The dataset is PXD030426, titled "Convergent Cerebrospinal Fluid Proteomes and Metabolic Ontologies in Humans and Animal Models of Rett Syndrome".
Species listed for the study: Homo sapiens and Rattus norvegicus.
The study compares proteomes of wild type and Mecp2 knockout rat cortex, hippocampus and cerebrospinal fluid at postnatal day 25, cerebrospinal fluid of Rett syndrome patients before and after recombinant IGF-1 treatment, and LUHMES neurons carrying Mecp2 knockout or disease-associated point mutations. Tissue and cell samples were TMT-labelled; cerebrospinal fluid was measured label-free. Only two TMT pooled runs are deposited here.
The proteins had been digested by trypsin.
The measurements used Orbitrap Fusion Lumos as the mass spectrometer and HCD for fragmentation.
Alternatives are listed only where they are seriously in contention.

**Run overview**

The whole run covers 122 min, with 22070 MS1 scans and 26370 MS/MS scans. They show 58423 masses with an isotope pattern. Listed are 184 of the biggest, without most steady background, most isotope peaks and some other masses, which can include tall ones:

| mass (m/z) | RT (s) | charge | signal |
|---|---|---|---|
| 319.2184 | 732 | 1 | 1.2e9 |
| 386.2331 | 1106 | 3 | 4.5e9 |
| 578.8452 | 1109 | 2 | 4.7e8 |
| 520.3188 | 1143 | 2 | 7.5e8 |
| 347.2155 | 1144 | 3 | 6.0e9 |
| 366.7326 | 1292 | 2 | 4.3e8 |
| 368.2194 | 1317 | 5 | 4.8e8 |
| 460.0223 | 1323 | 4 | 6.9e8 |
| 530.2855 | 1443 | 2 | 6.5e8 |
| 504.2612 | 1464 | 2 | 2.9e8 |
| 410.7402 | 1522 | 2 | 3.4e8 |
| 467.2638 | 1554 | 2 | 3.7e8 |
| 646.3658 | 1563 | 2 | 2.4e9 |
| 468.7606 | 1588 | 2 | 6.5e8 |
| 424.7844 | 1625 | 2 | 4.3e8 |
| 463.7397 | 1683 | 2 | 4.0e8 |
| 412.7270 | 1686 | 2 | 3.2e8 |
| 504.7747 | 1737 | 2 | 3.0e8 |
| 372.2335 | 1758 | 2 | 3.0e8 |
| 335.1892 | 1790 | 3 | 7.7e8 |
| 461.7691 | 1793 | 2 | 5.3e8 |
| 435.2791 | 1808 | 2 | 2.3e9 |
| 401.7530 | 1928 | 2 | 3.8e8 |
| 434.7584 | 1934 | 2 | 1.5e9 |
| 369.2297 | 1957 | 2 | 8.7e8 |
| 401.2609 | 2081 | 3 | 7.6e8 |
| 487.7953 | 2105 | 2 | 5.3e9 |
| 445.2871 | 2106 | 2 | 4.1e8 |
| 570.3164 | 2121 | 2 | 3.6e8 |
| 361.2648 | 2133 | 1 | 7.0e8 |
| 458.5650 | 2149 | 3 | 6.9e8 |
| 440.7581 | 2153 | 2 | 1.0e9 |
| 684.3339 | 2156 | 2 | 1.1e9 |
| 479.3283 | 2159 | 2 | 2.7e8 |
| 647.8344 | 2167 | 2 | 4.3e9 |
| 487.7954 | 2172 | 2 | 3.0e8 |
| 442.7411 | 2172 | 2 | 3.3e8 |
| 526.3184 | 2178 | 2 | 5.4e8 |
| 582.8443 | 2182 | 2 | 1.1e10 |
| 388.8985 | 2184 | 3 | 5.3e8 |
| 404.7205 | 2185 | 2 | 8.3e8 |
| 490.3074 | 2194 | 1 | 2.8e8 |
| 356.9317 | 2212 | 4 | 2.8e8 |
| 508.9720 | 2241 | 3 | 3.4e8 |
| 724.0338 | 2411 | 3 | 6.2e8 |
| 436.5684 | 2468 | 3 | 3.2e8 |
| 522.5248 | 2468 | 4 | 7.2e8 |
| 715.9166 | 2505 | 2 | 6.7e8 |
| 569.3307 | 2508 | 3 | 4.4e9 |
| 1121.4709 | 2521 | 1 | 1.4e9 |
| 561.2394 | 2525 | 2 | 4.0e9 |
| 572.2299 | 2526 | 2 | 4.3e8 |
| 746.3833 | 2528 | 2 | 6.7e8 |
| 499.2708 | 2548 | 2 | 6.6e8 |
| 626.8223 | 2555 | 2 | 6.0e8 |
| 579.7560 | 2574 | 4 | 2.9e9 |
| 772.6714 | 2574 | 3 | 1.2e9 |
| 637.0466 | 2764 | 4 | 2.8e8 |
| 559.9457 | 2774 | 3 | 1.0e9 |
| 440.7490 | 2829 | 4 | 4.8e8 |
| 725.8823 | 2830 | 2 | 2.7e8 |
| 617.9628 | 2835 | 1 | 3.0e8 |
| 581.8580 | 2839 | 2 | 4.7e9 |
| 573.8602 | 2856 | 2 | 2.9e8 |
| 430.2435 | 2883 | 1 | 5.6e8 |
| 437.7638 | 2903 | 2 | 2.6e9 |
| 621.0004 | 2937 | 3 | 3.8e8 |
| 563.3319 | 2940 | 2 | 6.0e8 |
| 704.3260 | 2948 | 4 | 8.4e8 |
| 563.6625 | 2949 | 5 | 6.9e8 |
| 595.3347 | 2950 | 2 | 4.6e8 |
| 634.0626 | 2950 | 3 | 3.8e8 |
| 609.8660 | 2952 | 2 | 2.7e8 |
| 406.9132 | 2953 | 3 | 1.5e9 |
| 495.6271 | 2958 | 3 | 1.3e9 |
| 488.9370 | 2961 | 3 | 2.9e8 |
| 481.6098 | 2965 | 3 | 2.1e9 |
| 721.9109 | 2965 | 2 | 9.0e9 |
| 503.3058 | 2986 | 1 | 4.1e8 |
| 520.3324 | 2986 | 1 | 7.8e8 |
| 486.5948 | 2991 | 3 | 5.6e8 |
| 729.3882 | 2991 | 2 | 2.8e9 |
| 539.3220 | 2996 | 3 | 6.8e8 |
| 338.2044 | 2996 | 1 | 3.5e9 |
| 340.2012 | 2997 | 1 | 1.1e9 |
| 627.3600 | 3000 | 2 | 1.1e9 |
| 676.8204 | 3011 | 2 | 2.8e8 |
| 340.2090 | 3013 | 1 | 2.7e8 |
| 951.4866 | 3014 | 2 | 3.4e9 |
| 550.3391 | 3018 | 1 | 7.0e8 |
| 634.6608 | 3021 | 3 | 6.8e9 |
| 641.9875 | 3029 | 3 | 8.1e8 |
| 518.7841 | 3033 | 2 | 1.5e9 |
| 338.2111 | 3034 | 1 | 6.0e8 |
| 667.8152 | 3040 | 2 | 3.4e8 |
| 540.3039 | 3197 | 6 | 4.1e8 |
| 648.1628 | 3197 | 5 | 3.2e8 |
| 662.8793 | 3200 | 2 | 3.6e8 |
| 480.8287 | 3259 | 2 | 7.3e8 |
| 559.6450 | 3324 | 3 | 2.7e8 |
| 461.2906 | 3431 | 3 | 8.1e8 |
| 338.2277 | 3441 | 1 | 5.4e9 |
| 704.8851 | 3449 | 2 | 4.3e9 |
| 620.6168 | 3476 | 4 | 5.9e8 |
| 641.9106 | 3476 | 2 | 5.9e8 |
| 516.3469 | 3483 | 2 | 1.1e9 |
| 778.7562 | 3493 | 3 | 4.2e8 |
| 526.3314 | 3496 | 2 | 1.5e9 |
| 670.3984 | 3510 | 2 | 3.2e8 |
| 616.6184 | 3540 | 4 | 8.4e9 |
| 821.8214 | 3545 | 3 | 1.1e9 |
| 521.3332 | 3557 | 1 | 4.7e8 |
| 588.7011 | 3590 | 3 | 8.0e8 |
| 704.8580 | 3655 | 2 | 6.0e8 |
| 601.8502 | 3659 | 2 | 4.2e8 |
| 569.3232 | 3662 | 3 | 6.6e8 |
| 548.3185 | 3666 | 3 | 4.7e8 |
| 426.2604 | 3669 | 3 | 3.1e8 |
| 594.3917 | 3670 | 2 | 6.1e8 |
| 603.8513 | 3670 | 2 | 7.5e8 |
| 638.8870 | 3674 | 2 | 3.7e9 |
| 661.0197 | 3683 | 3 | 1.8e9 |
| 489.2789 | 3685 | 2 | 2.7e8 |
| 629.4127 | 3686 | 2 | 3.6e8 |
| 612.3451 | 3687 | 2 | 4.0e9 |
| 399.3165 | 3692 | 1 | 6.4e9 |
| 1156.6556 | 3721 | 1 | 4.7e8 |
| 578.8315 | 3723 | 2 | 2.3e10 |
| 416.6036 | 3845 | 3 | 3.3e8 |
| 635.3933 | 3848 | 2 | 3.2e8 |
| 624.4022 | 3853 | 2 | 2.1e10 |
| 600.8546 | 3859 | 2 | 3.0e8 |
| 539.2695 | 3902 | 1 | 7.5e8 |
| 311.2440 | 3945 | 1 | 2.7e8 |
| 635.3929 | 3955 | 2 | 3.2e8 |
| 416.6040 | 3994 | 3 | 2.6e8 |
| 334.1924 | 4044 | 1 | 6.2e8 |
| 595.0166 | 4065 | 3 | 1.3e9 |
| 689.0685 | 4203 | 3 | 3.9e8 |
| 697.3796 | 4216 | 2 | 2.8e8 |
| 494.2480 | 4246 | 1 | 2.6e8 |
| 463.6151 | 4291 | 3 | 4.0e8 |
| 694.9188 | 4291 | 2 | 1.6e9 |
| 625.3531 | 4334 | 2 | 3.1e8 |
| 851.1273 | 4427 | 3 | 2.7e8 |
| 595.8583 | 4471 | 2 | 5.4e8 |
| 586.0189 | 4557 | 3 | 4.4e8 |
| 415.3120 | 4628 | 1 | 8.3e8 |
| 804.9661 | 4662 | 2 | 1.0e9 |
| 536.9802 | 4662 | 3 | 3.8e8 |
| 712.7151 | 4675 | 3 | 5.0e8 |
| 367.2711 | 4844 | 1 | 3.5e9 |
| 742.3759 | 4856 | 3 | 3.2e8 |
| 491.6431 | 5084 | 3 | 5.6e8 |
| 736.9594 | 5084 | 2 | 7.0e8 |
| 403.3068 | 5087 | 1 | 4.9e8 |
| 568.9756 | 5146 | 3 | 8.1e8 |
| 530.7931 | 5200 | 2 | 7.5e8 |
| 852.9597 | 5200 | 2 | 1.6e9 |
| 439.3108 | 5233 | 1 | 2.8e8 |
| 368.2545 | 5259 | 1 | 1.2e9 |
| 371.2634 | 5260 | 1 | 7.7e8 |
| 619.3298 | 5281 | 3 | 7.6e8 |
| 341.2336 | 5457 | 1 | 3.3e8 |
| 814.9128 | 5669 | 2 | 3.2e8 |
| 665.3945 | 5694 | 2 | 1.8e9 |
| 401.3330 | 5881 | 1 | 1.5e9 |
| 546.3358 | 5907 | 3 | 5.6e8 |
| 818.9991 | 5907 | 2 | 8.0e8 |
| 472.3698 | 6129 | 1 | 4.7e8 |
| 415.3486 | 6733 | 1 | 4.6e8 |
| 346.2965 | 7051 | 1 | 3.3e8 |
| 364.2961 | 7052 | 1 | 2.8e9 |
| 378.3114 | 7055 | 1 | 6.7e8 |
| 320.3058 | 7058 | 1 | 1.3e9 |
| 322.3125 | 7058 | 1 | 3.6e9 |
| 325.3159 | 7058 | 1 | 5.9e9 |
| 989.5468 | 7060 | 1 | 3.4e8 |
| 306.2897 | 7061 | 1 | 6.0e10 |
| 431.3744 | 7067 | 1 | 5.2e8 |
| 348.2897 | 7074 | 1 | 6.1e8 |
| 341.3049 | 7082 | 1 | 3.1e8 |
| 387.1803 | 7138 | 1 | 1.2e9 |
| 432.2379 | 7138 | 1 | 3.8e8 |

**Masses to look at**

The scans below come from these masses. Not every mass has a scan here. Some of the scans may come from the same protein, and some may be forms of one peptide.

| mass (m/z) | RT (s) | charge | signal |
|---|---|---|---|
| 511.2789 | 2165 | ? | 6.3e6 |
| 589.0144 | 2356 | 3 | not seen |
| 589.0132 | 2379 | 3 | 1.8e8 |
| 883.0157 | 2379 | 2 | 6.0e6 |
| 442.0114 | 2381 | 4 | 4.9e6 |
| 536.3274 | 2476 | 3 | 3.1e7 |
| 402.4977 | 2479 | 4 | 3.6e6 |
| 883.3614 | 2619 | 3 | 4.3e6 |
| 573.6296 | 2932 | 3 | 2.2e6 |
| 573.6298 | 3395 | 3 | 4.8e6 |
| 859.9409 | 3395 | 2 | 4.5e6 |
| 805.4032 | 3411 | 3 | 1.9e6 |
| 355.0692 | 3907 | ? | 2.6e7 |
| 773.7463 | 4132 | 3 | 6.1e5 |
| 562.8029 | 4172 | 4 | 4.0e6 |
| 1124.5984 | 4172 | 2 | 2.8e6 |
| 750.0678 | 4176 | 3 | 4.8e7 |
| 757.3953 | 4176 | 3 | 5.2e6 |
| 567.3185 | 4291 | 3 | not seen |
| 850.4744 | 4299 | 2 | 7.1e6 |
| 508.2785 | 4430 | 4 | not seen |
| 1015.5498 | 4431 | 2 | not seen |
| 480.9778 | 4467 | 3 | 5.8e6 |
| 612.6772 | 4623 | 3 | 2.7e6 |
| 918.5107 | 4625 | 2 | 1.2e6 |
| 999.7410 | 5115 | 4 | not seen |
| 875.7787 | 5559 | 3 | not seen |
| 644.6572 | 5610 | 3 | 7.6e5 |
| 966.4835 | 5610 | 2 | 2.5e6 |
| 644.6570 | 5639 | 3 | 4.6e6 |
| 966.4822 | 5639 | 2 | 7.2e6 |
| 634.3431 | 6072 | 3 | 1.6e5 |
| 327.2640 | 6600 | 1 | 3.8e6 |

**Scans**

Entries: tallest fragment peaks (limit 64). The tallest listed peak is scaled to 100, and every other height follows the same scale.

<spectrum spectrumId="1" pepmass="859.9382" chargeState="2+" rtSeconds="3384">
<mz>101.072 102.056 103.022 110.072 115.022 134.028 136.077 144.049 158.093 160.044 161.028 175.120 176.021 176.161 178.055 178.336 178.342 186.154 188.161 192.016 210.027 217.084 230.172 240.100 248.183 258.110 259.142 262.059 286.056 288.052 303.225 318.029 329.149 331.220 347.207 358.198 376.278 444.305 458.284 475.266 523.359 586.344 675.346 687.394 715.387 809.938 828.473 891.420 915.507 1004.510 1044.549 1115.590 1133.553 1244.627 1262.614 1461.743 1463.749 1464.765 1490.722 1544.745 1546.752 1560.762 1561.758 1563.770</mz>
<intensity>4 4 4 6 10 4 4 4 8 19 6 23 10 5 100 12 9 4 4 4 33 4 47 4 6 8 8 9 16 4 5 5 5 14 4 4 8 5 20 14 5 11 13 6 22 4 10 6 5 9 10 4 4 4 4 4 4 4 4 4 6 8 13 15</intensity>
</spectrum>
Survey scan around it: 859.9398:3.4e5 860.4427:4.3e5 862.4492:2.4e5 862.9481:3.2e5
Fragment assignments:
| m/z | ion |
|---|---|
| 101.072 | immonium Q |
| 102.056 | immonium E |
| 158.093 | y1-NH3 |
| 175.120 | y1 |
| 230.172 | tag ion |
| 259.142 | y2-NH3 |
| 329.149 | internal AEQ |
| 347.207 | y3 |
| 458.284 | b1 |
| 475.266 | y4 |
| 586.344 | b2 |
| 675.346 | y6 |
| 687.394 | a3 |
| 715.387 | b3 |
| 828.473 | b4 |
| 891.420 | y8 |
| 915.507 | b5 |
| 1004.510 | y9 |
| 1044.549 | b6 |
| 1115.590 | b7 |
| 1133.553 | y10 |
| 1244.627 | b8 |
First choice: (+229.16)-K(+100.02)QELSEAEQATR
Probability: 90%

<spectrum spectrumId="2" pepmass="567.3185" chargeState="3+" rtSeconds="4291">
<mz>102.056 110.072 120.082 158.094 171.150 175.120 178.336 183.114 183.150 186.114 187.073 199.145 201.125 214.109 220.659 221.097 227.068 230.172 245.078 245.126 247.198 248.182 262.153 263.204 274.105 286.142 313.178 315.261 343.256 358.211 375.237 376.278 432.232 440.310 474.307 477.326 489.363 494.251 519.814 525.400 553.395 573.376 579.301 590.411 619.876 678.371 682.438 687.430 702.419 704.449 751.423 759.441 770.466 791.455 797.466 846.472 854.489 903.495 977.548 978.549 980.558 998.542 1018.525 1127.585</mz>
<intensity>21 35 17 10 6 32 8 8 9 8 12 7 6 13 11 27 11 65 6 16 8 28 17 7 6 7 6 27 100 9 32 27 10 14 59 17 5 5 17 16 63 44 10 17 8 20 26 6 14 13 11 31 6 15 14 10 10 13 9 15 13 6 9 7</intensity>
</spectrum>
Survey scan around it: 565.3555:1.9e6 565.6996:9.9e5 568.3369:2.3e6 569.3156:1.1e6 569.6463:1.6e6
Fragment assignments:
| m/z | ion |
|---|---|
| 102.056 | immonium E |
| 158.094 | y1-NH3 |
| 171.150 | internal VV-CO |
| 175.120 | y1 |
| 183.114 | internal LS-H2O |
| 187.073 | internal GE |
| 199.145 | internal VV |
| 201.125 | internal LS |
| 227.068 | internal ED-H2O |
| 230.172 | tag ion |
| 245.078 | internal ED |
| 245.126 | y2-NH3 |
| 262.153 | y2 |
| 274.105 | internal SGE |
| 286.142 | internal GEV |
| 315.261 | a1 |
| 343.256 | b1 |
| 358.211 | y3-NH3 |
| 375.237 | y3 |
| 440.310 | b2 |
| 474.307 | y4 |
| 525.400 | a3 |
| 553.395 | b3 |
| 573.376 | y5 |
| 682.438 | b4 |
| 702.419 | y6 |
| 759.441 | y7 |
| 797.466 | b5 |
| 846.472 | y8 |
| 854.489 | b6 |
| 903.495 | y9 |
| 998.542 | b8 |
| 1018.525 | y10 |
| 1127.585 | b9 |
First choice: (+229.16)-IPIEDGSGEVVLSR
Probability: 99%

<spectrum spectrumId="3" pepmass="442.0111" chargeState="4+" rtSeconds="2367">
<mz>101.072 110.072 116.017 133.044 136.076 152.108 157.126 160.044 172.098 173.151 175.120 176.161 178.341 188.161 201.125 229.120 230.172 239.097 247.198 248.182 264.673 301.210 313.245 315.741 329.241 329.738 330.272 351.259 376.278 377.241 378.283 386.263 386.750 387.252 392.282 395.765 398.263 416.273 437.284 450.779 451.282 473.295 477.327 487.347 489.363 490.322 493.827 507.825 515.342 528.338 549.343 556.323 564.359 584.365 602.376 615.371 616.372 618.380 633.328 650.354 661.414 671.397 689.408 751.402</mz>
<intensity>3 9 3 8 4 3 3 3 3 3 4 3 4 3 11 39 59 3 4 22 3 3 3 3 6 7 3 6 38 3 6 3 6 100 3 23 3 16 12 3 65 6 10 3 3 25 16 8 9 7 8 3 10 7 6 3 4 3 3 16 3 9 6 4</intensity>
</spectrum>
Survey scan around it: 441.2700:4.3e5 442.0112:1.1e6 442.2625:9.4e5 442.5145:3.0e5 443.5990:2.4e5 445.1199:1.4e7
Fragment assignments:
| m/z | ion |
|---|---|
| 101.072 | immonium Q |
| 133.044 | immonium C(cam) |
| 230.172 | tag ion |
| 301.210 | b1 |
| 329.738 | b2(2+) |
| 376.278 | y1 |
| 387.252 | b3(2+) |
| 451.282 | b4(2+) |
| 473.295 | y2-NH3 |
| 490.322 | y2 |
| 507.825 | b5(2+) |
| 549.343 | b6-H2O(2+) |
| 633.328 | y3-NH3 |
| 650.354 | y3 |
| 751.402 | y4 |
First choice: (+229.16)-AK(+229.16)DQLTC(+57.02)NK(+229.16)
Probability: 99%

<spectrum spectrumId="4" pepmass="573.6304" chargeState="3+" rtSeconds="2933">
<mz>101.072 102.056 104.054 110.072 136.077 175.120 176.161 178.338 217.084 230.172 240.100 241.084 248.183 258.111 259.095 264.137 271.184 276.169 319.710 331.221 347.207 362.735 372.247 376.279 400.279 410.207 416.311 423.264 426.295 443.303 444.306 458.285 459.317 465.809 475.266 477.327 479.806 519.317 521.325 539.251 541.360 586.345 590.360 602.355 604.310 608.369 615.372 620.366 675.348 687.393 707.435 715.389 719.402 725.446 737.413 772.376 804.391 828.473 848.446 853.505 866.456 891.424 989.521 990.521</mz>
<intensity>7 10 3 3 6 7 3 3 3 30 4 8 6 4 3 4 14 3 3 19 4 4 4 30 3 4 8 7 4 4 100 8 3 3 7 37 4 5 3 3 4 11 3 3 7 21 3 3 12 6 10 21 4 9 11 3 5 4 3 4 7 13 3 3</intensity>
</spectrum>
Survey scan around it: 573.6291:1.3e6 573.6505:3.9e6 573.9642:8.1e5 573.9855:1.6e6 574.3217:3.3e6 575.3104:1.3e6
Same neutral mass as scan 1, in a different charge state, but 8 min earlier. Recurring here: scan 1's b2, b3, b4, y1, y3, y4, y6 and y8.
Fragment assignments:
| m/z | ion |
|---|---|
| 101.072 | immonium Q |
| 102.056 | immonium E |
| 175.120 | y1 |
| 230.172 | tag ion |
| 276.169 | y2 |
| 347.207 | y3 |
| 458.285 | b1 |
| 475.266 | y4 |
| 586.345 | b2 |
| 604.310 | y5 |
| 675.348 | y6 |
| 687.393 | a3 |
| 715.389 | b3 |
| 804.391 | y7 |
| 828.473 | b4 |
| 891.424 | y8 |
First choice: (+229.16)-K(+100.02)QELSEAEQATR
Probability: 90%

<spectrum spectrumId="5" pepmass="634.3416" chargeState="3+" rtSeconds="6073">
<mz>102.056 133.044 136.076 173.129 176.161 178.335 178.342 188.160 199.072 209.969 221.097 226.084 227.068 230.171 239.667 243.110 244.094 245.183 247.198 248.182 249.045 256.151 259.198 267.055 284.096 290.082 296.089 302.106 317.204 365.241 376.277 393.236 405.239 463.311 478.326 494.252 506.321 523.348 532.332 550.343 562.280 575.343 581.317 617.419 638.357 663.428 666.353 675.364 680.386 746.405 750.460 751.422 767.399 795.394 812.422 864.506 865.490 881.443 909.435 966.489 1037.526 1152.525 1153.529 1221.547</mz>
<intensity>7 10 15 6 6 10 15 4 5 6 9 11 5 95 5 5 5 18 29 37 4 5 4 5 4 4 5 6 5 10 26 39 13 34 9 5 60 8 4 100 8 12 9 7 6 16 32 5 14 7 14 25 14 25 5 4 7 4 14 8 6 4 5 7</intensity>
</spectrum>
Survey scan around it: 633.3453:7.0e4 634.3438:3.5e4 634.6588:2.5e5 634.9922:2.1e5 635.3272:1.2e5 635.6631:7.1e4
Fragment assignments:
| m/z | ion |
|---|---|
| 136.076 | immonium Y |
| 230.171 | tag ion |
| 317.204 | b1 |
| 562.280 | y5 |
| 581.317 | b3 |
| 675.364 | y6 |
| 680.386 | b4 |
| 746.405 | y7 |
| 751.422 | b5 |
| 864.506 | b6 |
| 966.489 | y9 |
| 1037.526 | y10 |
First choice: (+229.16)-SYTVAIAGYALAQMGR
Probability: 90%
Likely interfering peptide: (+229.16)-YIC(+57.02)ENQDSISSK(+229.16) (3+, m/z 634.66): y1 376.277, y2 463.311, b2 506.321, y3 550.343, y4 663.428, b3 666.353, y5 750.460, b4 795.394, y6 865.490, b5 909.435, b7 1152.525

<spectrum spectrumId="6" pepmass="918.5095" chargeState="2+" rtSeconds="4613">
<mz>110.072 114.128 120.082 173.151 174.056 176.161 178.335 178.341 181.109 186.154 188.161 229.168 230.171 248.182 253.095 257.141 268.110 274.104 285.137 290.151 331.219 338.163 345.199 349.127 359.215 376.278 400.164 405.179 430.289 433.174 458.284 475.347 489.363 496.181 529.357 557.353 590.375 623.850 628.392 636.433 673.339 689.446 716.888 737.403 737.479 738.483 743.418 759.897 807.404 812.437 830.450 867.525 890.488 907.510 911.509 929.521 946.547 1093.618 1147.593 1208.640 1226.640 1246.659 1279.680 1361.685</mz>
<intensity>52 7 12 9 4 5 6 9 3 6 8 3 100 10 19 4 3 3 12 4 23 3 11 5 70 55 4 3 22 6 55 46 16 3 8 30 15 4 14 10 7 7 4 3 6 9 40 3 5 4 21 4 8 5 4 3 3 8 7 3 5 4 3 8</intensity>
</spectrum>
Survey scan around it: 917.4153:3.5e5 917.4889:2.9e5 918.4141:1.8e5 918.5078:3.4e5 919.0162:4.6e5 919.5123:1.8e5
Fragment assignments:
| m/z | ion |
|---|---|
| 230.171 | tag ion |
| 274.104 | internal ADS |
| 331.219 | a1 |
| 359.215 | b1 |
| 376.278 | y1 |
| 405.179 | internal SVW(+31.99) |
| 430.289 | a2 |
| 433.174 | internal W(+31.99)VD |
| 458.284 | b2 |
| 475.347 | y2 |
| 529.357 | a3 |
| 557.353 | b3 |
| 590.375 | y3 |
| 628.392 | b4 |
| 689.446 | y4 |
| 743.418 | b5 |
| 812.437 | b6-H2O |
| 830.450 | b6 |
| 890.488 | y5-NH3 |
| 907.510 | y5 |
| 911.509 | b7-H2O |
| 929.521 | b7 |
| 1093.618 | y7 |
| 1147.593 | b8 |
| 1208.640 | y8 |
| 1246.659 | b9 |
| 1279.680 | y9 |
| 1361.685 | b10 |
First choice: (+229.16)-EVVADSVW(+31.99)VDVK(+229.16)
Probability: 90%

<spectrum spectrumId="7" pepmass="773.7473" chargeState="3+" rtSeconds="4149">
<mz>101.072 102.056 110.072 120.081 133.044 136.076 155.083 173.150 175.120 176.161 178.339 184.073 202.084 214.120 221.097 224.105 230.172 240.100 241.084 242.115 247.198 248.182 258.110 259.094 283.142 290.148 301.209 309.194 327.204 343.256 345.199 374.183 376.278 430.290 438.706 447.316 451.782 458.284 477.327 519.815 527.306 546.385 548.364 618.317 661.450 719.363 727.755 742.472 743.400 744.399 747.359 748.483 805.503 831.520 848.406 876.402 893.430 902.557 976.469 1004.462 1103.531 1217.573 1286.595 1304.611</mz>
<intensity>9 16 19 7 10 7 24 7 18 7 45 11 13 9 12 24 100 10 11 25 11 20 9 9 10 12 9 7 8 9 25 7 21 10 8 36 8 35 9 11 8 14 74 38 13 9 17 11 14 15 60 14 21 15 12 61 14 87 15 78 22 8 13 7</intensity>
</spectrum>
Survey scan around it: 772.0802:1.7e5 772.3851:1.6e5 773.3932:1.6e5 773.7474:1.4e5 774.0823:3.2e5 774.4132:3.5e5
Fragment assignments:
| m/z | ion |
|---|---|
| 101.072 | immonium Q |
| 102.056 | immonium E |
| 133.044 | immonium C(cam) |
| 155.083 | internal PG |
| 184.073 | internal NS-H2O |
| 202.084 | internal NS |
| 214.120 | internal VN |
| 224.105 | internal PGS-H2O |
| 230.172 | tag ion |
| 240.100 | internal EQ-H2O |
| 241.084 | internal EE-H2O |
| 242.115 | internal PGS |
| 258.110 | internal EQ |
| 259.094 | internal EE |
| 345.199 | b1 |
| 430.290 | a2 |
| 447.316 | y2 |
| 451.782 | y7(2+) |
| 458.284 | b2 |
| 548.364 | y3 |
| 618.317 | b3 |
| 661.450 | y4 |
| 719.363 | a4 |
| 747.359 | b4 |
| 748.483 | y5 |
| 805.503 | y6 |
| 848.406 | a5 |
| 876.402 | b5 |
| 902.557 | y7 |
| 976.469 | a6 |
| 1004.462 | b6 |
| 1103.531 | b7 |
| 1217.573 | b8 |
| 1286.595 | b9-H2O |
| 1304.611 | b9 |
First choice: (+229.16)-DIC(+57.02)EEQVNSLPGSITK(+229.16)A
Probability: 99%

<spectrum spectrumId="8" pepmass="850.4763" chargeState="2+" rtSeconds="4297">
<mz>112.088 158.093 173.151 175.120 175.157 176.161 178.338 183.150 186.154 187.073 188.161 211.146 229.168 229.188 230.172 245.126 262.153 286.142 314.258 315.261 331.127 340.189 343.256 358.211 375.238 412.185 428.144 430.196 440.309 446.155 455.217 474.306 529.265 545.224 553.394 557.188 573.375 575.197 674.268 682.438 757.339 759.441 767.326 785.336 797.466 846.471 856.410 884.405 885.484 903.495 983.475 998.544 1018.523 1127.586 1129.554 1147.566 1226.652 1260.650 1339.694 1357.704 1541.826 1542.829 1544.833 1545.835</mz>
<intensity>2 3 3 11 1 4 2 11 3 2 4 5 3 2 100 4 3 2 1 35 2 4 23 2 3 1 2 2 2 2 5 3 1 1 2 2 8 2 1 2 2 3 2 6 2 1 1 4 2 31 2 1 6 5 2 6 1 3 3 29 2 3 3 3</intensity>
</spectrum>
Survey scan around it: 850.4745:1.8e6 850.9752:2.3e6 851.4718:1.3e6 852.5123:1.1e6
Same neutral mass as scan 2, in a different charge state and at about the same time. Recurring here: scan 2's y2, y3, y4, y5, y7, y8, y9 and y10.
Fragment assignments:
| m/z | ion |
|---|---|
| 112.088 | immonium R-NH3 |
| 158.093 | y1-NH3 |
| 175.120 | y1 |
| 183.150 | internal PI-CO |
| 187.073 | internal GE |
| 211.146 | internal PI |
| 230.172 | tag ion |
| 245.126 | y2-NH3 |
| 262.153 | y2 |
| 286.142 | internal GEV |
| 315.261 | a1 |
| 331.127 | internal GSGE |
| 340.189 | internal PIE |
| 343.256 | b1 |
| 358.211 | y3-NH3 |
| 375.238 | y3 |
| 440.309 | b2 |
| 455.217 | internal PIED |
| 474.306 | y4 |
| 553.394 | b3 |
| 573.375 | y5 |
| 682.438 | b4 |
| 759.441 | y7 |
| 797.466 | b5 |
| 846.471 | y8 |
| 885.484 | y9-H2O |
| 903.495 | y9 |
| 998.544 | b8 |
| 1018.523 | y10 |
| 1127.586 | b9 |
| 1129.554 | y11-H2O |
| 1147.566 | y11 |
| 1226.652 | b10 |
| 1260.650 | y12 |
| 1339.694 | y13-H2O |
| 1357.704 | y13 |
First choice: (+229.16)-IPIEDGSGEVVLSR
Probability: 99%

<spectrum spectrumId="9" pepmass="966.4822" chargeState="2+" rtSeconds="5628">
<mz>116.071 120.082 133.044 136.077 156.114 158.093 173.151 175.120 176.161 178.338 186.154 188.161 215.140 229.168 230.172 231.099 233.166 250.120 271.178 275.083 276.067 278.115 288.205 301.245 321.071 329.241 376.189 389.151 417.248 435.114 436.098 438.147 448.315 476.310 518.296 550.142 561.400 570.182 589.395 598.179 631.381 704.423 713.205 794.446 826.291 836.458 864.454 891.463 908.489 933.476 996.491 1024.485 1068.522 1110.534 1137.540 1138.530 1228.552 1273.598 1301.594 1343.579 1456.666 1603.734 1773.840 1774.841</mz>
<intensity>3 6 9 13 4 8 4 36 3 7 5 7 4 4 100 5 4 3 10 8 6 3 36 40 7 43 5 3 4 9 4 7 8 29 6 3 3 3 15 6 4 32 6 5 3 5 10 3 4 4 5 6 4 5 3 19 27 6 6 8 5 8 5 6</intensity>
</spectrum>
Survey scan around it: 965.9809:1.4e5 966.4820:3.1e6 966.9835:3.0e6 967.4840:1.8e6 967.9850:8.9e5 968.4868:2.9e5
Fragment assignments:
| m/z | ion |
|---|---|
| 120.082 | immonium F |
| 133.044 | immonium C(cam) |
| 136.077 | immonium Y |
| 158.093 | y1-NH3 |
| 175.120 | y1 |
| 215.140 | internal IT |
| 230.172 | tag ion |
| 231.099 | internal TE |
| 250.120 | internal NY-CO |
| 271.178 | y2-NH3 |
| 275.083 | internal C(+57.02)N |
| 276.067 | internal DC(+57.02) |
| 278.115 | internal NY |
| 288.205 | y2 |
| 301.245 | a1 |
| 321.071 | internal C(+57.02)C(+57.02) |
| 329.241 | b1 |
| 376.189 | internal FLD |
| 389.151 | internal LDC(+57.02) |
| 417.248 | y3 |
| 435.114 | internal C(+57.02)C(+57.02)N |
| 436.098 | internal DC(+57.02)C(+57.02) |
| 438.147 | internal C(+57.02)NY |
| 448.315 | a2 |
| 476.310 | b2 |
| 518.296 | y4 |
| 550.142 | internal DC(+57.02)C(+57.02)N |
| 561.400 | a3 |
| 589.395 | b3 |
| 598.179 | internal C(+57.02)C(+57.02)NY |
| 631.381 | y5 |
| 704.423 | b4 |
| 794.446 | y6 |
| 836.458 | a5 |
| 864.454 | b5 |
| 891.463 | y7-NH3 |
| 908.489 | y7 |
| 996.491 | a6 |
| 1024.485 | b6 |
| 1068.522 | y8 |
| 1110.534 | a7 |
| 1138.530 | b7 |
| 1228.552 | y9 |
| 1273.598 | a8 |
| 1301.594 | b8 |
| 1343.579 | y10 |
| 1456.666 | y11 |
| 1603.734 | y12 |
First choice: (+229.16)-VFLDC(+57.02)C(+57.02)NYITELR
Probability: 99%

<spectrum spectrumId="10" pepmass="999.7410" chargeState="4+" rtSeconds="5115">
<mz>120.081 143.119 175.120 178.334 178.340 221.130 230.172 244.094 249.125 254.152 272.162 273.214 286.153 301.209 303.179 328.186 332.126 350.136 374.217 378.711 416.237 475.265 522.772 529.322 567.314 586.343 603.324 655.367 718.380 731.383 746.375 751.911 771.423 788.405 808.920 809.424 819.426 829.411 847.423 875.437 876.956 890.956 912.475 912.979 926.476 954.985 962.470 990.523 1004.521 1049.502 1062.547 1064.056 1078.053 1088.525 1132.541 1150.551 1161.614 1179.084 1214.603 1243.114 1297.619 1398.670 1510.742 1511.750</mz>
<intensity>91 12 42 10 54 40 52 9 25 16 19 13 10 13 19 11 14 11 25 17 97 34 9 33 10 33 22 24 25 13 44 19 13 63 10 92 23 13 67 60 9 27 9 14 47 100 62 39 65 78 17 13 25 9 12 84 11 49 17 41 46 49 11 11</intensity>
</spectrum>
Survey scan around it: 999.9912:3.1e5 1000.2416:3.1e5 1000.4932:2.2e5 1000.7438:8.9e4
Fragment assignments:
| m/z | ion |
|---|---|
| 120.081 | immonium F |
| 175.120 | y1 |
| 221.130 | internal TF-CO |
| 230.172 | tag ion |
| 244.094 | internal DAG |
| 249.125 | internal TF |
| 254.152 | internal GLT-H2O |
| 272.162 | internal GLT |
| 273.214 | a1 |
| 286.153 | y2-NH3 |
| 301.209 | b1 |
| 303.179 | y2 |
| 350.136 | internal DYA |
| 374.217 | y3 |
| 416.237 | b2 |
| 475.265 | y4 |
| 529.322 | b3 |
| 586.343 | b4 |
| 603.324 | y5 |
| 718.380 | a5 |
| 731.383 | y6 |
| 746.375 | b5 |
| 751.911 | b11(2+) |
| 771.423 | internal PGSGK(+229.16)D |
| 788.405 | y7 |
| 809.424 | b12(2+) |
| 819.426 | a6 |
| 829.411 | b6-H2O |
| 847.423 | b6 |
| 875.437 | y8 |
| 890.956 | b13(2+) |
| 926.476 | b14(2+) |
| 954.985 | b15(2+) |
| 962.470 | y9 |
| 1004.521 | b16(2+) |
| 1049.502 | y10 |
| 1078.053 | b17(2+) |
| 1088.525 | b9 |
| 1132.541 | y11-H2O |
| 1150.551 | y11 |
| 1179.084 | b19(2+) |
| 1214.603 | b20(2+) |
| 1243.114 | b21(2+) |
| 1297.619 | y12 |
| 1398.670 | y13 |
| 1511.750 | y14 |
First choice: (+229.16)-ADIGC(+57.02)TPGSGK(+229.16)DYAGVFSDAGLTFTSSSGQQTAQR
Probability: 99%

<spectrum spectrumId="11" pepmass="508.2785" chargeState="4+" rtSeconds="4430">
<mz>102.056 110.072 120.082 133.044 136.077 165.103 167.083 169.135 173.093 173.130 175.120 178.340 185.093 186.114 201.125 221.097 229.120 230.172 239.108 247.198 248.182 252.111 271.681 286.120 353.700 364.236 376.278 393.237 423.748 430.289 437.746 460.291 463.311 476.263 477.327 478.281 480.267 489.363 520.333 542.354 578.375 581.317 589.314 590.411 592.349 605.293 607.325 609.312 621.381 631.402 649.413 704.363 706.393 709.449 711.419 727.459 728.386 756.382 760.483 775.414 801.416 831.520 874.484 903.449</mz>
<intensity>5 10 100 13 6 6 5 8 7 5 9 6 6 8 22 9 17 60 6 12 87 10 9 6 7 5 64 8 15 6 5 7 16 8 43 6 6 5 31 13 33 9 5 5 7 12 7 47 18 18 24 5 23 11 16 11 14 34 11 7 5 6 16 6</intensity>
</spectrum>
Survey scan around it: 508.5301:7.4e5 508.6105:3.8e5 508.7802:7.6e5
Fragment assignments:
| m/z | ion |
|---|---|
| 102.056 | immonium E |
| 110.072 | immonium H |
| 120.082 | immonium F |
| 133.044 | immonium C(cam) |
| 201.125 | a2 |
| 229.120 | b2 |
| 230.172 | tag ion |
| 353.700 | b6(2+) |
| 364.236 | internal LLH |
| 376.278 | y1 |
| 437.746 | b8(2+) |
| 477.327 | y2 |
| 478.281 | internal LLHN |
| 578.375 | y3 |
| 592.349 | b5 |
| 631.402 | y4-H2O |
| 649.413 | y4 |
| 706.393 | b6 |
| 831.520 | y6-H2O |
| 874.484 | b8 |
First choice: VELLHNPAFC(+57.02)SLATTK(+229.16)
Probability: 99%

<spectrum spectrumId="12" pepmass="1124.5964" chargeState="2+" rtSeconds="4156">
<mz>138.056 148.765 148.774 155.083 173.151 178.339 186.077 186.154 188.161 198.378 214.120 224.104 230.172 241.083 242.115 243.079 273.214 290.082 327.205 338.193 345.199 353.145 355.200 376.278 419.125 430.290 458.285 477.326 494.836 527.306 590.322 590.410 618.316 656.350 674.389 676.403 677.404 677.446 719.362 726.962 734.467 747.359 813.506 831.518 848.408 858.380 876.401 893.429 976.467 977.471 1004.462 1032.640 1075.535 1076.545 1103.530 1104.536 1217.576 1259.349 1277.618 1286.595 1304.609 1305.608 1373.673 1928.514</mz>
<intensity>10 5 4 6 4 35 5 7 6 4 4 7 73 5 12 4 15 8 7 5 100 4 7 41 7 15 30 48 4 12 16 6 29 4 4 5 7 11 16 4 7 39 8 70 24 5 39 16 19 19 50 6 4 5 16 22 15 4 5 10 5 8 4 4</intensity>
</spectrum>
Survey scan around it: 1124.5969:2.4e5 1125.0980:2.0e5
Against scan 7, this peptide measures about 71.04 Da lighter. The peaks in common include that scan's b2, b3, b4, b5, b6, b7, b8 and b9. Moved by the same mass: that scan's y2 to 376.278 (y1 here), y3 to 477.326 (y2 here), y4 to 590.410 (y3 here), y5 to 677.446 (y4 here), y6 to 734.467 (y5 here).
Fragment assignments:
| m/z | ion |
|---|---|
| 155.083 | internal PG |
| 214.120 | internal VN |
| 224.104 | internal PGS-H2O |
| 230.172 | tag ion |
| 242.115 | internal PGS |
| 290.082 | internal C(+57.02)E |
| 345.199 | b1 |
| 355.200 | internal SLPG |
| 376.278 | y1 |
| 419.125 | internal C(+57.02)EE |
| 430.290 | a2 |
| 458.285 | b2 |
| 477.326 | y2 |
| 590.322 | a3 |
| 590.410 | y3 |
| 618.316 | b3 |
| 677.446 | y4 |
| 719.362 | a4 |
| 734.467 | y5 |
| 747.359 | b4 |
| 813.506 | y6-H2O |
| 831.518 | y6 |
| 848.408 | a5 |
| 876.401 | b5 |
| 976.467 | a6 |
| 977.471 | a6+i |
| 1004.462 | b6 |
| 1075.535 | a7 |
| 1076.545 | a7+i |
| 1103.530 | b7 |
| 1104.536 | b7+i |
| 1217.576 | b8 |
| 1286.595 | b9-H2O |
| 1304.609 | b9 |
| 1305.608 | b9+i |
First choice: (+229.16)-DIC(+57.02)EEQVNSLPGSITK(+229.16)
Probability: 99%

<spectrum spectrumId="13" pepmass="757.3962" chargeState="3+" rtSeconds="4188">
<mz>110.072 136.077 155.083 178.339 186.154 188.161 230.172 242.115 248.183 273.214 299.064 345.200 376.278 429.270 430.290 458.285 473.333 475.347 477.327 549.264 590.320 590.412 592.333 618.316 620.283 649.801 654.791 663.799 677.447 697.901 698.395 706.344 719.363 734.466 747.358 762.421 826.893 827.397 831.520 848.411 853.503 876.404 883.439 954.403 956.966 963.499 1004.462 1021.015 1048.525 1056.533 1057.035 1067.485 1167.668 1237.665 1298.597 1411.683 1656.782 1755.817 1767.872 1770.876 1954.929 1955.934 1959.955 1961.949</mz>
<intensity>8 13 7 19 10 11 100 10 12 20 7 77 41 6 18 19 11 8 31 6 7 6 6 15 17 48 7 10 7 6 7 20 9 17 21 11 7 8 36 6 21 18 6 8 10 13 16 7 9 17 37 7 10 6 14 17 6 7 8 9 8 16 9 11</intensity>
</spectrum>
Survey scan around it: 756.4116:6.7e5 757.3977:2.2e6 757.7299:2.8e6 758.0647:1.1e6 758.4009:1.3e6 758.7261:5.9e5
Fragment assignments: nothing assigned
First choice: unidentified

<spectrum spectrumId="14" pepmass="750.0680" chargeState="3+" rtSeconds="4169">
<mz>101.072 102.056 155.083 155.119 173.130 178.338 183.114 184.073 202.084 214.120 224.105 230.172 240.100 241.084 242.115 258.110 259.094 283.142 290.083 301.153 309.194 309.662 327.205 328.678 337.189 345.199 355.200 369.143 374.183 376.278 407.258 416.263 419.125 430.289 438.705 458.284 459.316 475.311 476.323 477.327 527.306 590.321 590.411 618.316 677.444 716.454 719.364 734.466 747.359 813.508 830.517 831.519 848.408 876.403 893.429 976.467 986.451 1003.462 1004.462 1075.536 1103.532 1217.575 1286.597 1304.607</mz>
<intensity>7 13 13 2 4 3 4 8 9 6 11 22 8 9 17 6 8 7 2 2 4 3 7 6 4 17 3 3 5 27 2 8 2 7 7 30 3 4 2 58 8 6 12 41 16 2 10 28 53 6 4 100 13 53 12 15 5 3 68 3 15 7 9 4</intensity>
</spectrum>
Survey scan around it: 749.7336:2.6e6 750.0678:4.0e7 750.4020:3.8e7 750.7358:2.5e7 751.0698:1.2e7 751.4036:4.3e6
The same neutral mass as scan 12, at another charge and at about the same time. Recurring here: that scan's b8, b9, y1, y2, y3, y4, y5 and y6.
Fragment assignments:
| m/z | ion |
|---|---|
| 101.072 | immonium Q |
| 102.056 | immonium E |
| 155.083 | internal PG |
| 184.073 | internal NS-H2O |
| 202.084 | internal NS |
| 214.120 | internal VN |
| 224.105 | internal PGS-H2O |
| 230.172 | tag ion |
| 240.100 | internal EQ-H2O |
| 241.084 | internal EE-H2O |
| 242.115 | internal PGS |
| 258.110 | internal EQ |
| 259.094 | internal EE |
| 283.142 | internal VNS-H2O |
| 290.083 | internal C(+57.02)E |
| 301.153 | internal VNS |
| 345.199 | b1 |
| 355.200 | internal SLPG |
| 376.278 | y1 |
| 407.258 | y6-H2O(2+) |
| 416.263 | y6(2+) |
| 419.125 | internal C(+57.02)EE |
| 430.289 | a2 |
| 458.284 | b2 |
| 459.316 | y2-H2O |
| 477.327 | y2 |
| 590.321 | a3 |
| 590.411 | y3 |
| 618.316 | b3 |
| 677.444 | y4 |
| 716.454 | y5-H2O |
| 719.364 | a4 |
| 734.466 | y5 |
| 747.359 | b4 |
| 813.508 | y6-H2O |
| 831.519 | y6 |
| 848.408 | a5 |
| 876.403 | b5 |
| 976.467 | a6 |
| 986.451 | b6-H2O |
| 1004.462 | b6 |
| 1075.536 | a7 |
| 1103.532 | b7 |
| 1217.575 | b8 |
| 1286.597 | b9-H2O |
| 1304.607 | b9 |
First choice: (+229.16)-DIC(+57.02)EEQVNSLPGSITK(+229.16)
Probability: 99%

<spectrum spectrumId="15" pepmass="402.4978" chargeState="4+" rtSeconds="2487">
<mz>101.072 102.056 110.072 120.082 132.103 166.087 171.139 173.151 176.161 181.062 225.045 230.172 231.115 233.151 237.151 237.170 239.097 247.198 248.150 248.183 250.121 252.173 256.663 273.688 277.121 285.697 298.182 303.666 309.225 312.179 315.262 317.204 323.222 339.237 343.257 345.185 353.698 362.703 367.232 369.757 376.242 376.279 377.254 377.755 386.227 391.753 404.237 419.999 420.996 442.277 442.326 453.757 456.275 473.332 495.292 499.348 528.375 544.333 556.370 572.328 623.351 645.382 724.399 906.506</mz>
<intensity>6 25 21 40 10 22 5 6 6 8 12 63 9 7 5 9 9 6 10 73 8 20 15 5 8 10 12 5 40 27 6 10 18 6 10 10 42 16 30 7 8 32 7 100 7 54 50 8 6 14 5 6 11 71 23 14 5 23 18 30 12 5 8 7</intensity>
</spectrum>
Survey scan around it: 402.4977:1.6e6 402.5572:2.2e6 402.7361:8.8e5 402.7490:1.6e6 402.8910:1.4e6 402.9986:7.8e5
Fragment assignments:
| m/z | ion |
|---|---|
| 101.072 | immonium Q |
| 110.072 | immonium H |
| 230.172 | tag ion |
| 237.170 | y2(2+) |
| 248.150 | b2(2+) |
| 285.697 | y3(2+) |
| 303.666 | b3-NH3(2+) |
| 312.179 | b3(2+) |
| 339.237 | a1 |
| 353.698 | b4-H2O(2+) |
| 362.703 | b4(2+) |
| 367.232 | b1 |
| 376.279 | y1 |
| 453.757 | b6-H2O(2+) |
| 473.332 | y2 |
| 495.292 | b2 |
| 623.351 | b3 |
| 724.399 | b4 |
| 906.506 | b6-H2O |
First choice: (+229.16)-HQQTVTIPPK(+229.16)
Probability: 99%

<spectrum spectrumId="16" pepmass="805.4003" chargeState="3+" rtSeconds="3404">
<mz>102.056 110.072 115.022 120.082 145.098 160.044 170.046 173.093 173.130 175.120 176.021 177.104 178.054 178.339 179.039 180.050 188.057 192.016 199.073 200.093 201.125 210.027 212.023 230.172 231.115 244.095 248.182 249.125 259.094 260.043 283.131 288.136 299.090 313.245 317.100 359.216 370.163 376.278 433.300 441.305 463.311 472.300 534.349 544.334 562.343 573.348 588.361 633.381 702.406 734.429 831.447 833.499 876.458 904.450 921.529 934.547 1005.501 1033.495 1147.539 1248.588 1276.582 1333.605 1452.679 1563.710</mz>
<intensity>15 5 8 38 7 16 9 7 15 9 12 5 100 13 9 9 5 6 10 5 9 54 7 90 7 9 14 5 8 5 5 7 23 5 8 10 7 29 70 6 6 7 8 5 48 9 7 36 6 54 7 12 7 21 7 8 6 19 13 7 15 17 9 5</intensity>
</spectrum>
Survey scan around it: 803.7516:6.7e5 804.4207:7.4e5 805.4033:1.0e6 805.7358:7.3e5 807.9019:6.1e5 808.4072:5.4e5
Fragment assignments:
| m/z | ion |
|---|---|
| 102.056 | immonium E |
| 120.082 | immonium F |
| 230.172 | tag ion |
| 376.278 | y1 |
| 433.300 | y2 |
| 544.334 | y3-H2O |
| 562.343 | y3 |
| 633.381 | y4 |
| 734.429 | y5 |
| 833.499 | y6 |
| 876.458 | a5 |
| 904.450 | b5 |
| 934.547 | y7 |
| 1005.501 | a6 |
| 1033.495 | b6 |
| 1147.539 | b7 |
| 1248.588 | a8 |
| 1276.582 | b8 |
| 1333.605 | b9 |
| 1563.710 | b11-H2O |
First choice: (+229.16)-SEETK(+100.02)ENEGFTVTAEGK(+229.16)
Probability: 90%

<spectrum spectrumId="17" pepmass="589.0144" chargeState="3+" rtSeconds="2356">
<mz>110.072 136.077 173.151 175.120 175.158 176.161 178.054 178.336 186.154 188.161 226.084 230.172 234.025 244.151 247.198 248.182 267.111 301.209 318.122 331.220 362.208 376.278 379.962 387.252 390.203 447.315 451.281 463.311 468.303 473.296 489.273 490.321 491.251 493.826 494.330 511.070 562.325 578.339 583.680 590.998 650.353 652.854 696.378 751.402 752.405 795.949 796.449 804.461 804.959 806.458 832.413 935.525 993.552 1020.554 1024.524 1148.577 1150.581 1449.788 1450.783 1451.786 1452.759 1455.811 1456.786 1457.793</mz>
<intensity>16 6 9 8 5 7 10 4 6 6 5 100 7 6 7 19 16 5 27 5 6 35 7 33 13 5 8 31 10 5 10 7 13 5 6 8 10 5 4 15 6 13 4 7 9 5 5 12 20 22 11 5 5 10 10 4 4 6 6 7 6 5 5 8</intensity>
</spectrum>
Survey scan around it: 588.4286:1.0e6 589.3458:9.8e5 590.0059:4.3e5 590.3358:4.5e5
Same neutral mass as scan 3, at another charge and at about the same time. Shared peaks include scan 3's b1, b3(2+), b4(2+), y1, y2, y3 and y4.
Fragment assignments:
| m/z | ion |
|---|---|
| 230.172 | tag ion |
| 301.209 | b1 |
| 376.278 | y1 |
| 387.252 | b3(2+) |
| 451.281 | b4(2+) |
| 473.296 | y2-NH3 |
| 490.321 | y2 |
| 650.353 | y3 |
| 751.402 | y4 |
First choice: (+229.16)-AK(+229.16)DQLTC(+57.02)NK(+229.16)
Probability: 99%

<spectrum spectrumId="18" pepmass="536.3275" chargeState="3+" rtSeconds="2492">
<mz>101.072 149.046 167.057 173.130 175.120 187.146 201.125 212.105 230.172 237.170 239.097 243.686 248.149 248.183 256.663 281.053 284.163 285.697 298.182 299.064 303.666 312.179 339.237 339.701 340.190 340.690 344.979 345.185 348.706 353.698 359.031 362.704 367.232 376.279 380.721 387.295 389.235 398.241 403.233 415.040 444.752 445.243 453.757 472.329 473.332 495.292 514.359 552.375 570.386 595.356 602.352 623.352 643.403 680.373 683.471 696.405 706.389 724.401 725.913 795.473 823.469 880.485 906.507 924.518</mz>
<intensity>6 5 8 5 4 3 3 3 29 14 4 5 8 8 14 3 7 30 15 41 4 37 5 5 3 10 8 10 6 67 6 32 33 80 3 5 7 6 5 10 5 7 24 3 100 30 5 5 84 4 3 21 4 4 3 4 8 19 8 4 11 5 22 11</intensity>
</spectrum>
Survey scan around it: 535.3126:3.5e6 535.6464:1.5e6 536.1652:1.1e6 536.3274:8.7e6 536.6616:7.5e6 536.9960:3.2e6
Same neutral mass as scan 15, at another charge and at about the same time. The peaks in common include scan 15's b3, b3(2+), b4, b4(2+), y1, y2, y2(2+) and y3(2+).
Fragment assignments:
| m/z | ion |
|---|---|
| 101.072 | immonium Q |
| 173.130 | internal TV-CO |
| 201.125 | internal TV |
| 230.172 | tag ion |
| 237.170 | y2(2+) |
| 248.149 | b2(2+) |
| 285.697 | y3(2+) |
| 303.666 | b3-NH3(2+) |
| 312.179 | b3(2+) |
| 339.237 | a1 |
| 353.698 | b4-H2O(2+) |
| 362.704 | b4(2+) |
| 367.232 | b1 |
| 376.279 | y1 |
| 403.233 | b5-H2O(2+) |
| 453.757 | b6-H2O(2+) |
| 473.332 | y2 |
| 495.292 | b2 |
| 552.375 | y3-H2O |
| 570.386 | y3 |
| 595.356 | a3 |
| 623.352 | b3 |
| 683.471 | y4 |
| 696.405 | a4 |
| 706.389 | b4-H2O |
| 724.401 | b4 |
| 795.473 | a5 |
| 823.469 | b5 |
| 906.507 | b6-H2O |
| 924.518 | b6 |
First choice: (+229.16)-HQQTVTIPPK(+229.16)
Probability: 99%

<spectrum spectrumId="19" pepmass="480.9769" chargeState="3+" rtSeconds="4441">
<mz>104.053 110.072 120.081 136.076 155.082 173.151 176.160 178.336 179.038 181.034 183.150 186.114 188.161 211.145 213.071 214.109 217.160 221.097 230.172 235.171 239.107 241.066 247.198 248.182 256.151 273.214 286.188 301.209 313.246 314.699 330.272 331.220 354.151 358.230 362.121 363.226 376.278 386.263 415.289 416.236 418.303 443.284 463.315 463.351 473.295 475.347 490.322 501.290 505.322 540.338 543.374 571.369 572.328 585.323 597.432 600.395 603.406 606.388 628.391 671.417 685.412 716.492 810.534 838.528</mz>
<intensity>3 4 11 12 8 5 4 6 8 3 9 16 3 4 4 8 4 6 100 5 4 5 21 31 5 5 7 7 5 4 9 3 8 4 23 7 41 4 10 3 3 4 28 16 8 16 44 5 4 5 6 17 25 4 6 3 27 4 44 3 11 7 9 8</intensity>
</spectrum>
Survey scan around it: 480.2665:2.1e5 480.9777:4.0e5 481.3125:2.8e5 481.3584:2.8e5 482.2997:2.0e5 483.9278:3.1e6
Fragment assignments:
| m/z | ion |
|---|---|
| 230.172 | tag ion |
| 286.188 | b2(2+) |
| 314.699 | b3(2+) |
| 363.226 | b4(2+) |
| 376.278 | y1 |
| 473.295 | y2-NH3 |
| 490.322 | y2 |
| 543.374 | a2 |
| 571.369 | b2 |
| 600.395 | a3 |
| 603.406 | y3 |
| 628.391 | b3 |
| 716.492 | y4 |
| 810.534 | a5 |
| 838.528 | b5 |
First choice: (+229.16)-LK(+100.02)GPLLNK(+229.16)
Probability: 90%

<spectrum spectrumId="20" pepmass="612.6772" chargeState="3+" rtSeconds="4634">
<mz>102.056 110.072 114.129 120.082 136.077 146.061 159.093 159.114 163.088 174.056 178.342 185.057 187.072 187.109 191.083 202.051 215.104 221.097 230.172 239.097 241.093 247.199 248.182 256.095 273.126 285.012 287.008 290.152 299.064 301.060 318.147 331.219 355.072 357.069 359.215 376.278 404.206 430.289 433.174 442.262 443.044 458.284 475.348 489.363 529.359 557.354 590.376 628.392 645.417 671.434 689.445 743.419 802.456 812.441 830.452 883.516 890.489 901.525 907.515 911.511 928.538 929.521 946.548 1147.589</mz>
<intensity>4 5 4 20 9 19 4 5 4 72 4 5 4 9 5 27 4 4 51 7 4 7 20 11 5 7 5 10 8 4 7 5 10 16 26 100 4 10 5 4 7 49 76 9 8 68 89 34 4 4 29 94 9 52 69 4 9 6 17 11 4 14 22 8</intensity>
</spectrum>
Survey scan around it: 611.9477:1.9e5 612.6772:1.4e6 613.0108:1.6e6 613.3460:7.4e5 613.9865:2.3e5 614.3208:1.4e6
Same neutral mass as scan 6, in a different charge state and at about the same time. The peaks in common include scan 6's b6, b7, b8, y1, y2, y3, y4 and y5.
Fragment assignments:
| m/z | ion |
|---|---|
| 102.056 | immonium E |
| 159.093 | immonium W |
| 159.114 | internal SV-CO |
| 187.072 | internal AD |
| 187.109 | internal SV |
| 215.104 | internal VD |
| 230.172 | tag ion |
| 290.152 | internal VW(+31.99)-CO |
| 318.147 | internal VW(+31.99) |
| 331.219 | a1 |
| 359.215 | b1 |
| 376.278 | y1 |
| 430.289 | a2 |
| 433.174 | internal W(+31.99)VD |
| 458.284 | b2 |
| 475.348 | y2 |
| 529.359 | a3 |
| 557.354 | b3 |
| 590.376 | y3 |
| 628.392 | b4 |
| 671.434 | y4-H2O |
| 689.445 | y4 |
| 743.419 | b5 |
| 802.456 | a6 |
| 812.441 | b6-H2O |
| 830.452 | b6 |
| 890.489 | y5-NH3 |
| 901.525 | a7 |
| 907.515 | y5 |
| 911.511 | b7-H2O |
| 929.521 | b7 |
| 1147.589 | b8 |
First choice: (+229.16)-EVVADSVW(+31.99)VDVK(+229.16)
Probability: 90%

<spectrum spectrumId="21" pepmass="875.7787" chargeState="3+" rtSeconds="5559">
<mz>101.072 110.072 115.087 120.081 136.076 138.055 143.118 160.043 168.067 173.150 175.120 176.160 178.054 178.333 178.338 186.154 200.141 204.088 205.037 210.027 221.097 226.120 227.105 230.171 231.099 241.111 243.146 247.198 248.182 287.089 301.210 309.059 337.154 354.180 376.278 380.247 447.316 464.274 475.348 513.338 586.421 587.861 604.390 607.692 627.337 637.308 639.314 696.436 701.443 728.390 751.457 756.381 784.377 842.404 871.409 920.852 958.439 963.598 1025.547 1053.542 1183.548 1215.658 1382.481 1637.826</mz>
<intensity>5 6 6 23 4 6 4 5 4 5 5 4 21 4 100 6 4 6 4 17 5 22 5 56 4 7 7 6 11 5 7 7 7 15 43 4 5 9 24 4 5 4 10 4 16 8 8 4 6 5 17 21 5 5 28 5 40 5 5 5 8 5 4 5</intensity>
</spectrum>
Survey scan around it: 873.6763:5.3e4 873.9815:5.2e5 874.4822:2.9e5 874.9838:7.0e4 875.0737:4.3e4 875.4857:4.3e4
Fragment assignments:
| m/z | ion |
|---|---|
| 101.072 | immonium Q |
| 120.081 | immonium F |
| 136.076 | immonium Y |
| 230.171 | tag ion |
| 301.210 | b1 |
| 354.180 | internal PQQ |
| 376.278 | y1 |
| 464.274 | b2 |
| 475.348 | y2 |
| 604.390 | y3 |
| 627.337 | b3 |
| 728.390 | a4 |
| 751.457 | y4 |
| 756.381 | b4 |
| 871.409 | b5 |
| 958.439 | b6 |
| 1183.548 | b8 |
| 1215.658 | y8 |
First choice: (+229.16)-AYYEN(+0.98)SPQQVFSTEFEVK(+229.16)
Probability: 99%

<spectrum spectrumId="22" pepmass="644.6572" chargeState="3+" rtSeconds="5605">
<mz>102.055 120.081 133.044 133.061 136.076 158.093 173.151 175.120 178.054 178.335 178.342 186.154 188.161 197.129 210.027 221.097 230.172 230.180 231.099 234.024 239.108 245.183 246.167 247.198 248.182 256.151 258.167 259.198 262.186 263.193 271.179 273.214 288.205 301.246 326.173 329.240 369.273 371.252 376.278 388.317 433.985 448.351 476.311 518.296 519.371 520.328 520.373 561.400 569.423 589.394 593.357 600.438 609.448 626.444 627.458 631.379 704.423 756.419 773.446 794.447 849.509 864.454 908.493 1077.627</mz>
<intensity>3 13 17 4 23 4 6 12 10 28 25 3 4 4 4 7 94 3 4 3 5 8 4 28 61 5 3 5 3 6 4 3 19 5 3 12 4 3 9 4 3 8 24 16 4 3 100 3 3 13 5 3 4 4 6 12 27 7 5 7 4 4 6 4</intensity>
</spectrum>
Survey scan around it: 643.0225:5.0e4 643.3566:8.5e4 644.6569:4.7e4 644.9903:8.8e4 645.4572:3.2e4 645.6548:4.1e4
The same neutral mass as scan 9, at another charge and at about the same time. Recurring here: that scan's b4, b5, y1, y2, y4, y5, y6 and y7.
Fragment assignments:
| m/z | ion |
|---|---|
| 102.055 | immonium E |
| 120.081 | immonium F |
| 133.044 | immonium C(cam) |
| 136.076 | immonium Y |
| 158.093 | y1-NH3 |
| 175.120 | y1 |
| 230.172 | tag ion |
| 271.179 | y2-NH3 |
| 288.205 | y2 |
| 301.246 | a1 |
| 329.240 | b1 |
| 476.311 | b2 |
| 518.296 | y4 |
| 561.400 | a3 |
| 589.394 | b3 |
| 631.379 | y5 |
| 704.423 | b4 |
| 794.447 | y6 |
| 864.454 | b5 |
| 908.493 | y7 |
First choice: (+229.16)-VFLDC(+57.02)C(+57.02)NYITELR
Probability: 99%

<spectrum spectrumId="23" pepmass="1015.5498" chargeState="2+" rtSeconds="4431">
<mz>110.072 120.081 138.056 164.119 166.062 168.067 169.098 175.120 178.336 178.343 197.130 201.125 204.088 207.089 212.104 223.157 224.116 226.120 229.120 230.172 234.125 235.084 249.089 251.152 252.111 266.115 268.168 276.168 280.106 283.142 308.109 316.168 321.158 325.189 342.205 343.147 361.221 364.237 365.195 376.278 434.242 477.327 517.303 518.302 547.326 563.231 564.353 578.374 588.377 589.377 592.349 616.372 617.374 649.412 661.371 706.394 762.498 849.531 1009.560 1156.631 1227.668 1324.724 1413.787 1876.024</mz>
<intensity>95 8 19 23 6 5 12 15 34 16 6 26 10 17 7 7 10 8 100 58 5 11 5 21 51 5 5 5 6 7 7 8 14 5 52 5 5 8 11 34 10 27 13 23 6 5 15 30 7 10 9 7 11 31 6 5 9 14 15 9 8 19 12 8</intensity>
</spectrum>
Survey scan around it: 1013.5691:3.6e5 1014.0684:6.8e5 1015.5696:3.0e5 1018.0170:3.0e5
The same neutral mass as scan 11, in a different charge state and at about the same time. The peaks in common include that scan's b2, b5, b6, y1, y2, y3 and y4.
Fragment assignments:
| m/z | ion |
|---|---|
| 110.072 | immonium H |
| 120.081 | immonium F |
| 169.098 | internal PA |
| 201.125 | a2 |
| 212.104 | internal NP |
| 223.157 | internal LH-CO |
| 224.116 | internal HN-CO |
| 229.120 | b2 |
| 230.172 | tag ion |
| 251.152 | internal LH |
| 252.111 | internal HN |
| 283.142 | internal NPA |
| 308.109 | internal FC(+57.02) |
| 316.168 | internal PAF |
| 342.205 | b3 |
| 364.237 | internal LLH |
| 365.195 | internal LHN |
| 376.278 | y1 |
| 477.327 | y2 |
| 563.231 | internal PAFC(+57.02)S |
| 564.353 | a5 |
| 578.374 | y3 |
| 592.349 | b5 |
| 649.412 | y4 |
| 706.394 | b6 |
| 762.498 | y5 |
| 849.531 | y6 |
| 1009.560 | y7 |
| 1156.631 | y8 |
| 1227.668 | y9 |
| 1324.724 | y10 |
First choice: VELLHNPAFC(+57.02)SLATTK(+229.16)
Probability: 99%

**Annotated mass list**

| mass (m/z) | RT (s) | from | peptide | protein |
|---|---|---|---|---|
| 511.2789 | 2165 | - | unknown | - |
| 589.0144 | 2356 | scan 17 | (+229.16)-AK(+229.16)DQLTC(+57.02)NK(+229.16) | C3 |
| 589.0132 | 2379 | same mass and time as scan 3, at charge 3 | (+229.16)-AK(+229.16)DQLTC(+57.02)NK(+229.16) | C3 |
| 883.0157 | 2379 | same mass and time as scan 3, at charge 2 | (+229.16)-AK(+229.16)DQLTC(+57.02)NK(+229.16) | C3 |
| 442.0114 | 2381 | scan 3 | (+229.16)-AK(+229.16)DQLTC(+57.02)NK(+229.16) | C3 |
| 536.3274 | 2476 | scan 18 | (+229.16)-HQQTVTIPPK(+229.16) | C3 |
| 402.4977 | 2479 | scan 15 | (+229.16)-HQQTVTIPPK(+229.16) | C3 |
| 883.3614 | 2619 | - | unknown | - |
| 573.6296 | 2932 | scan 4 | (+229.16)-K(+100.02)QELSEAEQATR | C3 |
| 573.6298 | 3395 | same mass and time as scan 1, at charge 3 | (+229.16)-K(+100.02)QELSEAEQATR | C3 |
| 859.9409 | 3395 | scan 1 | (+229.16)-K(+100.02)QELSEAEQATR | C3 |
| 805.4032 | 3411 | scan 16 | (+229.16)-SEETK(+100.02)ENEGFTVTAEGK(+229.16) | C3 |
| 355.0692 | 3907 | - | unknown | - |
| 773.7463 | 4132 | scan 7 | (+229.16)-DIC(+57.02)EEQVNSLPGSITK(+229.16)A | C3 |
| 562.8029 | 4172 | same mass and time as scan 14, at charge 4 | (+229.16)-DIC(+57.02)EEQVNSLPGSITK(+229.16) | C3 |
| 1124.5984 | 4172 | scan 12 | (+229.16)-DIC(+57.02)EEQVNSLPGSITK(+229.16) | C3 |
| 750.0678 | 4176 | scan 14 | (+229.16)-DIC(+57.02)EEQVNSLPGSITK(+229.16) | C3 |
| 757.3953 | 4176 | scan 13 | unknown | - |
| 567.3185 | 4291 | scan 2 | (+229.16)-IPIEDGSGEVVLSR | C3 |
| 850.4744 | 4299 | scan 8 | (+229.16)-IPIEDGSGEVVLSR | C3 |
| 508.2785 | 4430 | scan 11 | VELLHNPAFC(+57.02)SLATTK(+229.16) | C3 |
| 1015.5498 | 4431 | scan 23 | VELLHNPAFC(+57.02)SLATTK(+229.16) | C3 |
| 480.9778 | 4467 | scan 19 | (+229.16)-LK(+100.02)GPLLNK(+229.16) | C3 |
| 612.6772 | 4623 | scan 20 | (+229.16)-EVVADSVW(+31.99)VDVK(+229.16) | C3 |
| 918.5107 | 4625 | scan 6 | (+229.16)-EVVADSVW(+31.99)VDVK(+229.16) | C3 |
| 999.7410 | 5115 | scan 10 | (+229.16)-ADIGC(+57.02)TPGSGK(+229.16)DYAGVFSDAGLTFTSSSGQQTAQR | C3 |
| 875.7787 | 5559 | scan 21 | (+229.16)-AYYEN(+0.98)SPQQVFSTEFEVK(+229.16) | C3 |
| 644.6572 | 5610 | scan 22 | (+229.16)-VFLDC(+57.02)C(+57.02)NYITELR | C3 |
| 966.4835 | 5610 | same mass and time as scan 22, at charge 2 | (+229.16)-VFLDC(+57.02)C(+57.02)NYITELR | C3 |
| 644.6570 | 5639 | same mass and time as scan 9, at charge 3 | (+229.16)-VFLDC(+57.02)C(+57.02)NYITELR | C3 |
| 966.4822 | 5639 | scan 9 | (+229.16)-VFLDC(+57.02)C(+57.02)NYITELR | C3 |
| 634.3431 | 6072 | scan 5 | (+229.16)-SYTVAIAGYALAQMGR | C3 |
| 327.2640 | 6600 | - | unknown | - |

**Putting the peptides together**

- Scans 1, 2, 3, 4, 5, 6, 7, 8, 9, 10, 11, 12, 14, 15, 16, 17, 18, 19, 20, 21, 22 and 23: 14 peptides of Complement C3 (C3, P01024, Homo sapiens). These scans cover residues 208-225, 291-304, 428-439, 545-556, 623-657, 723-735, 864-879, 882-891, 1156-1172, 1186-1209, 1321-1337 and 1352-1360 of its 1663 residues.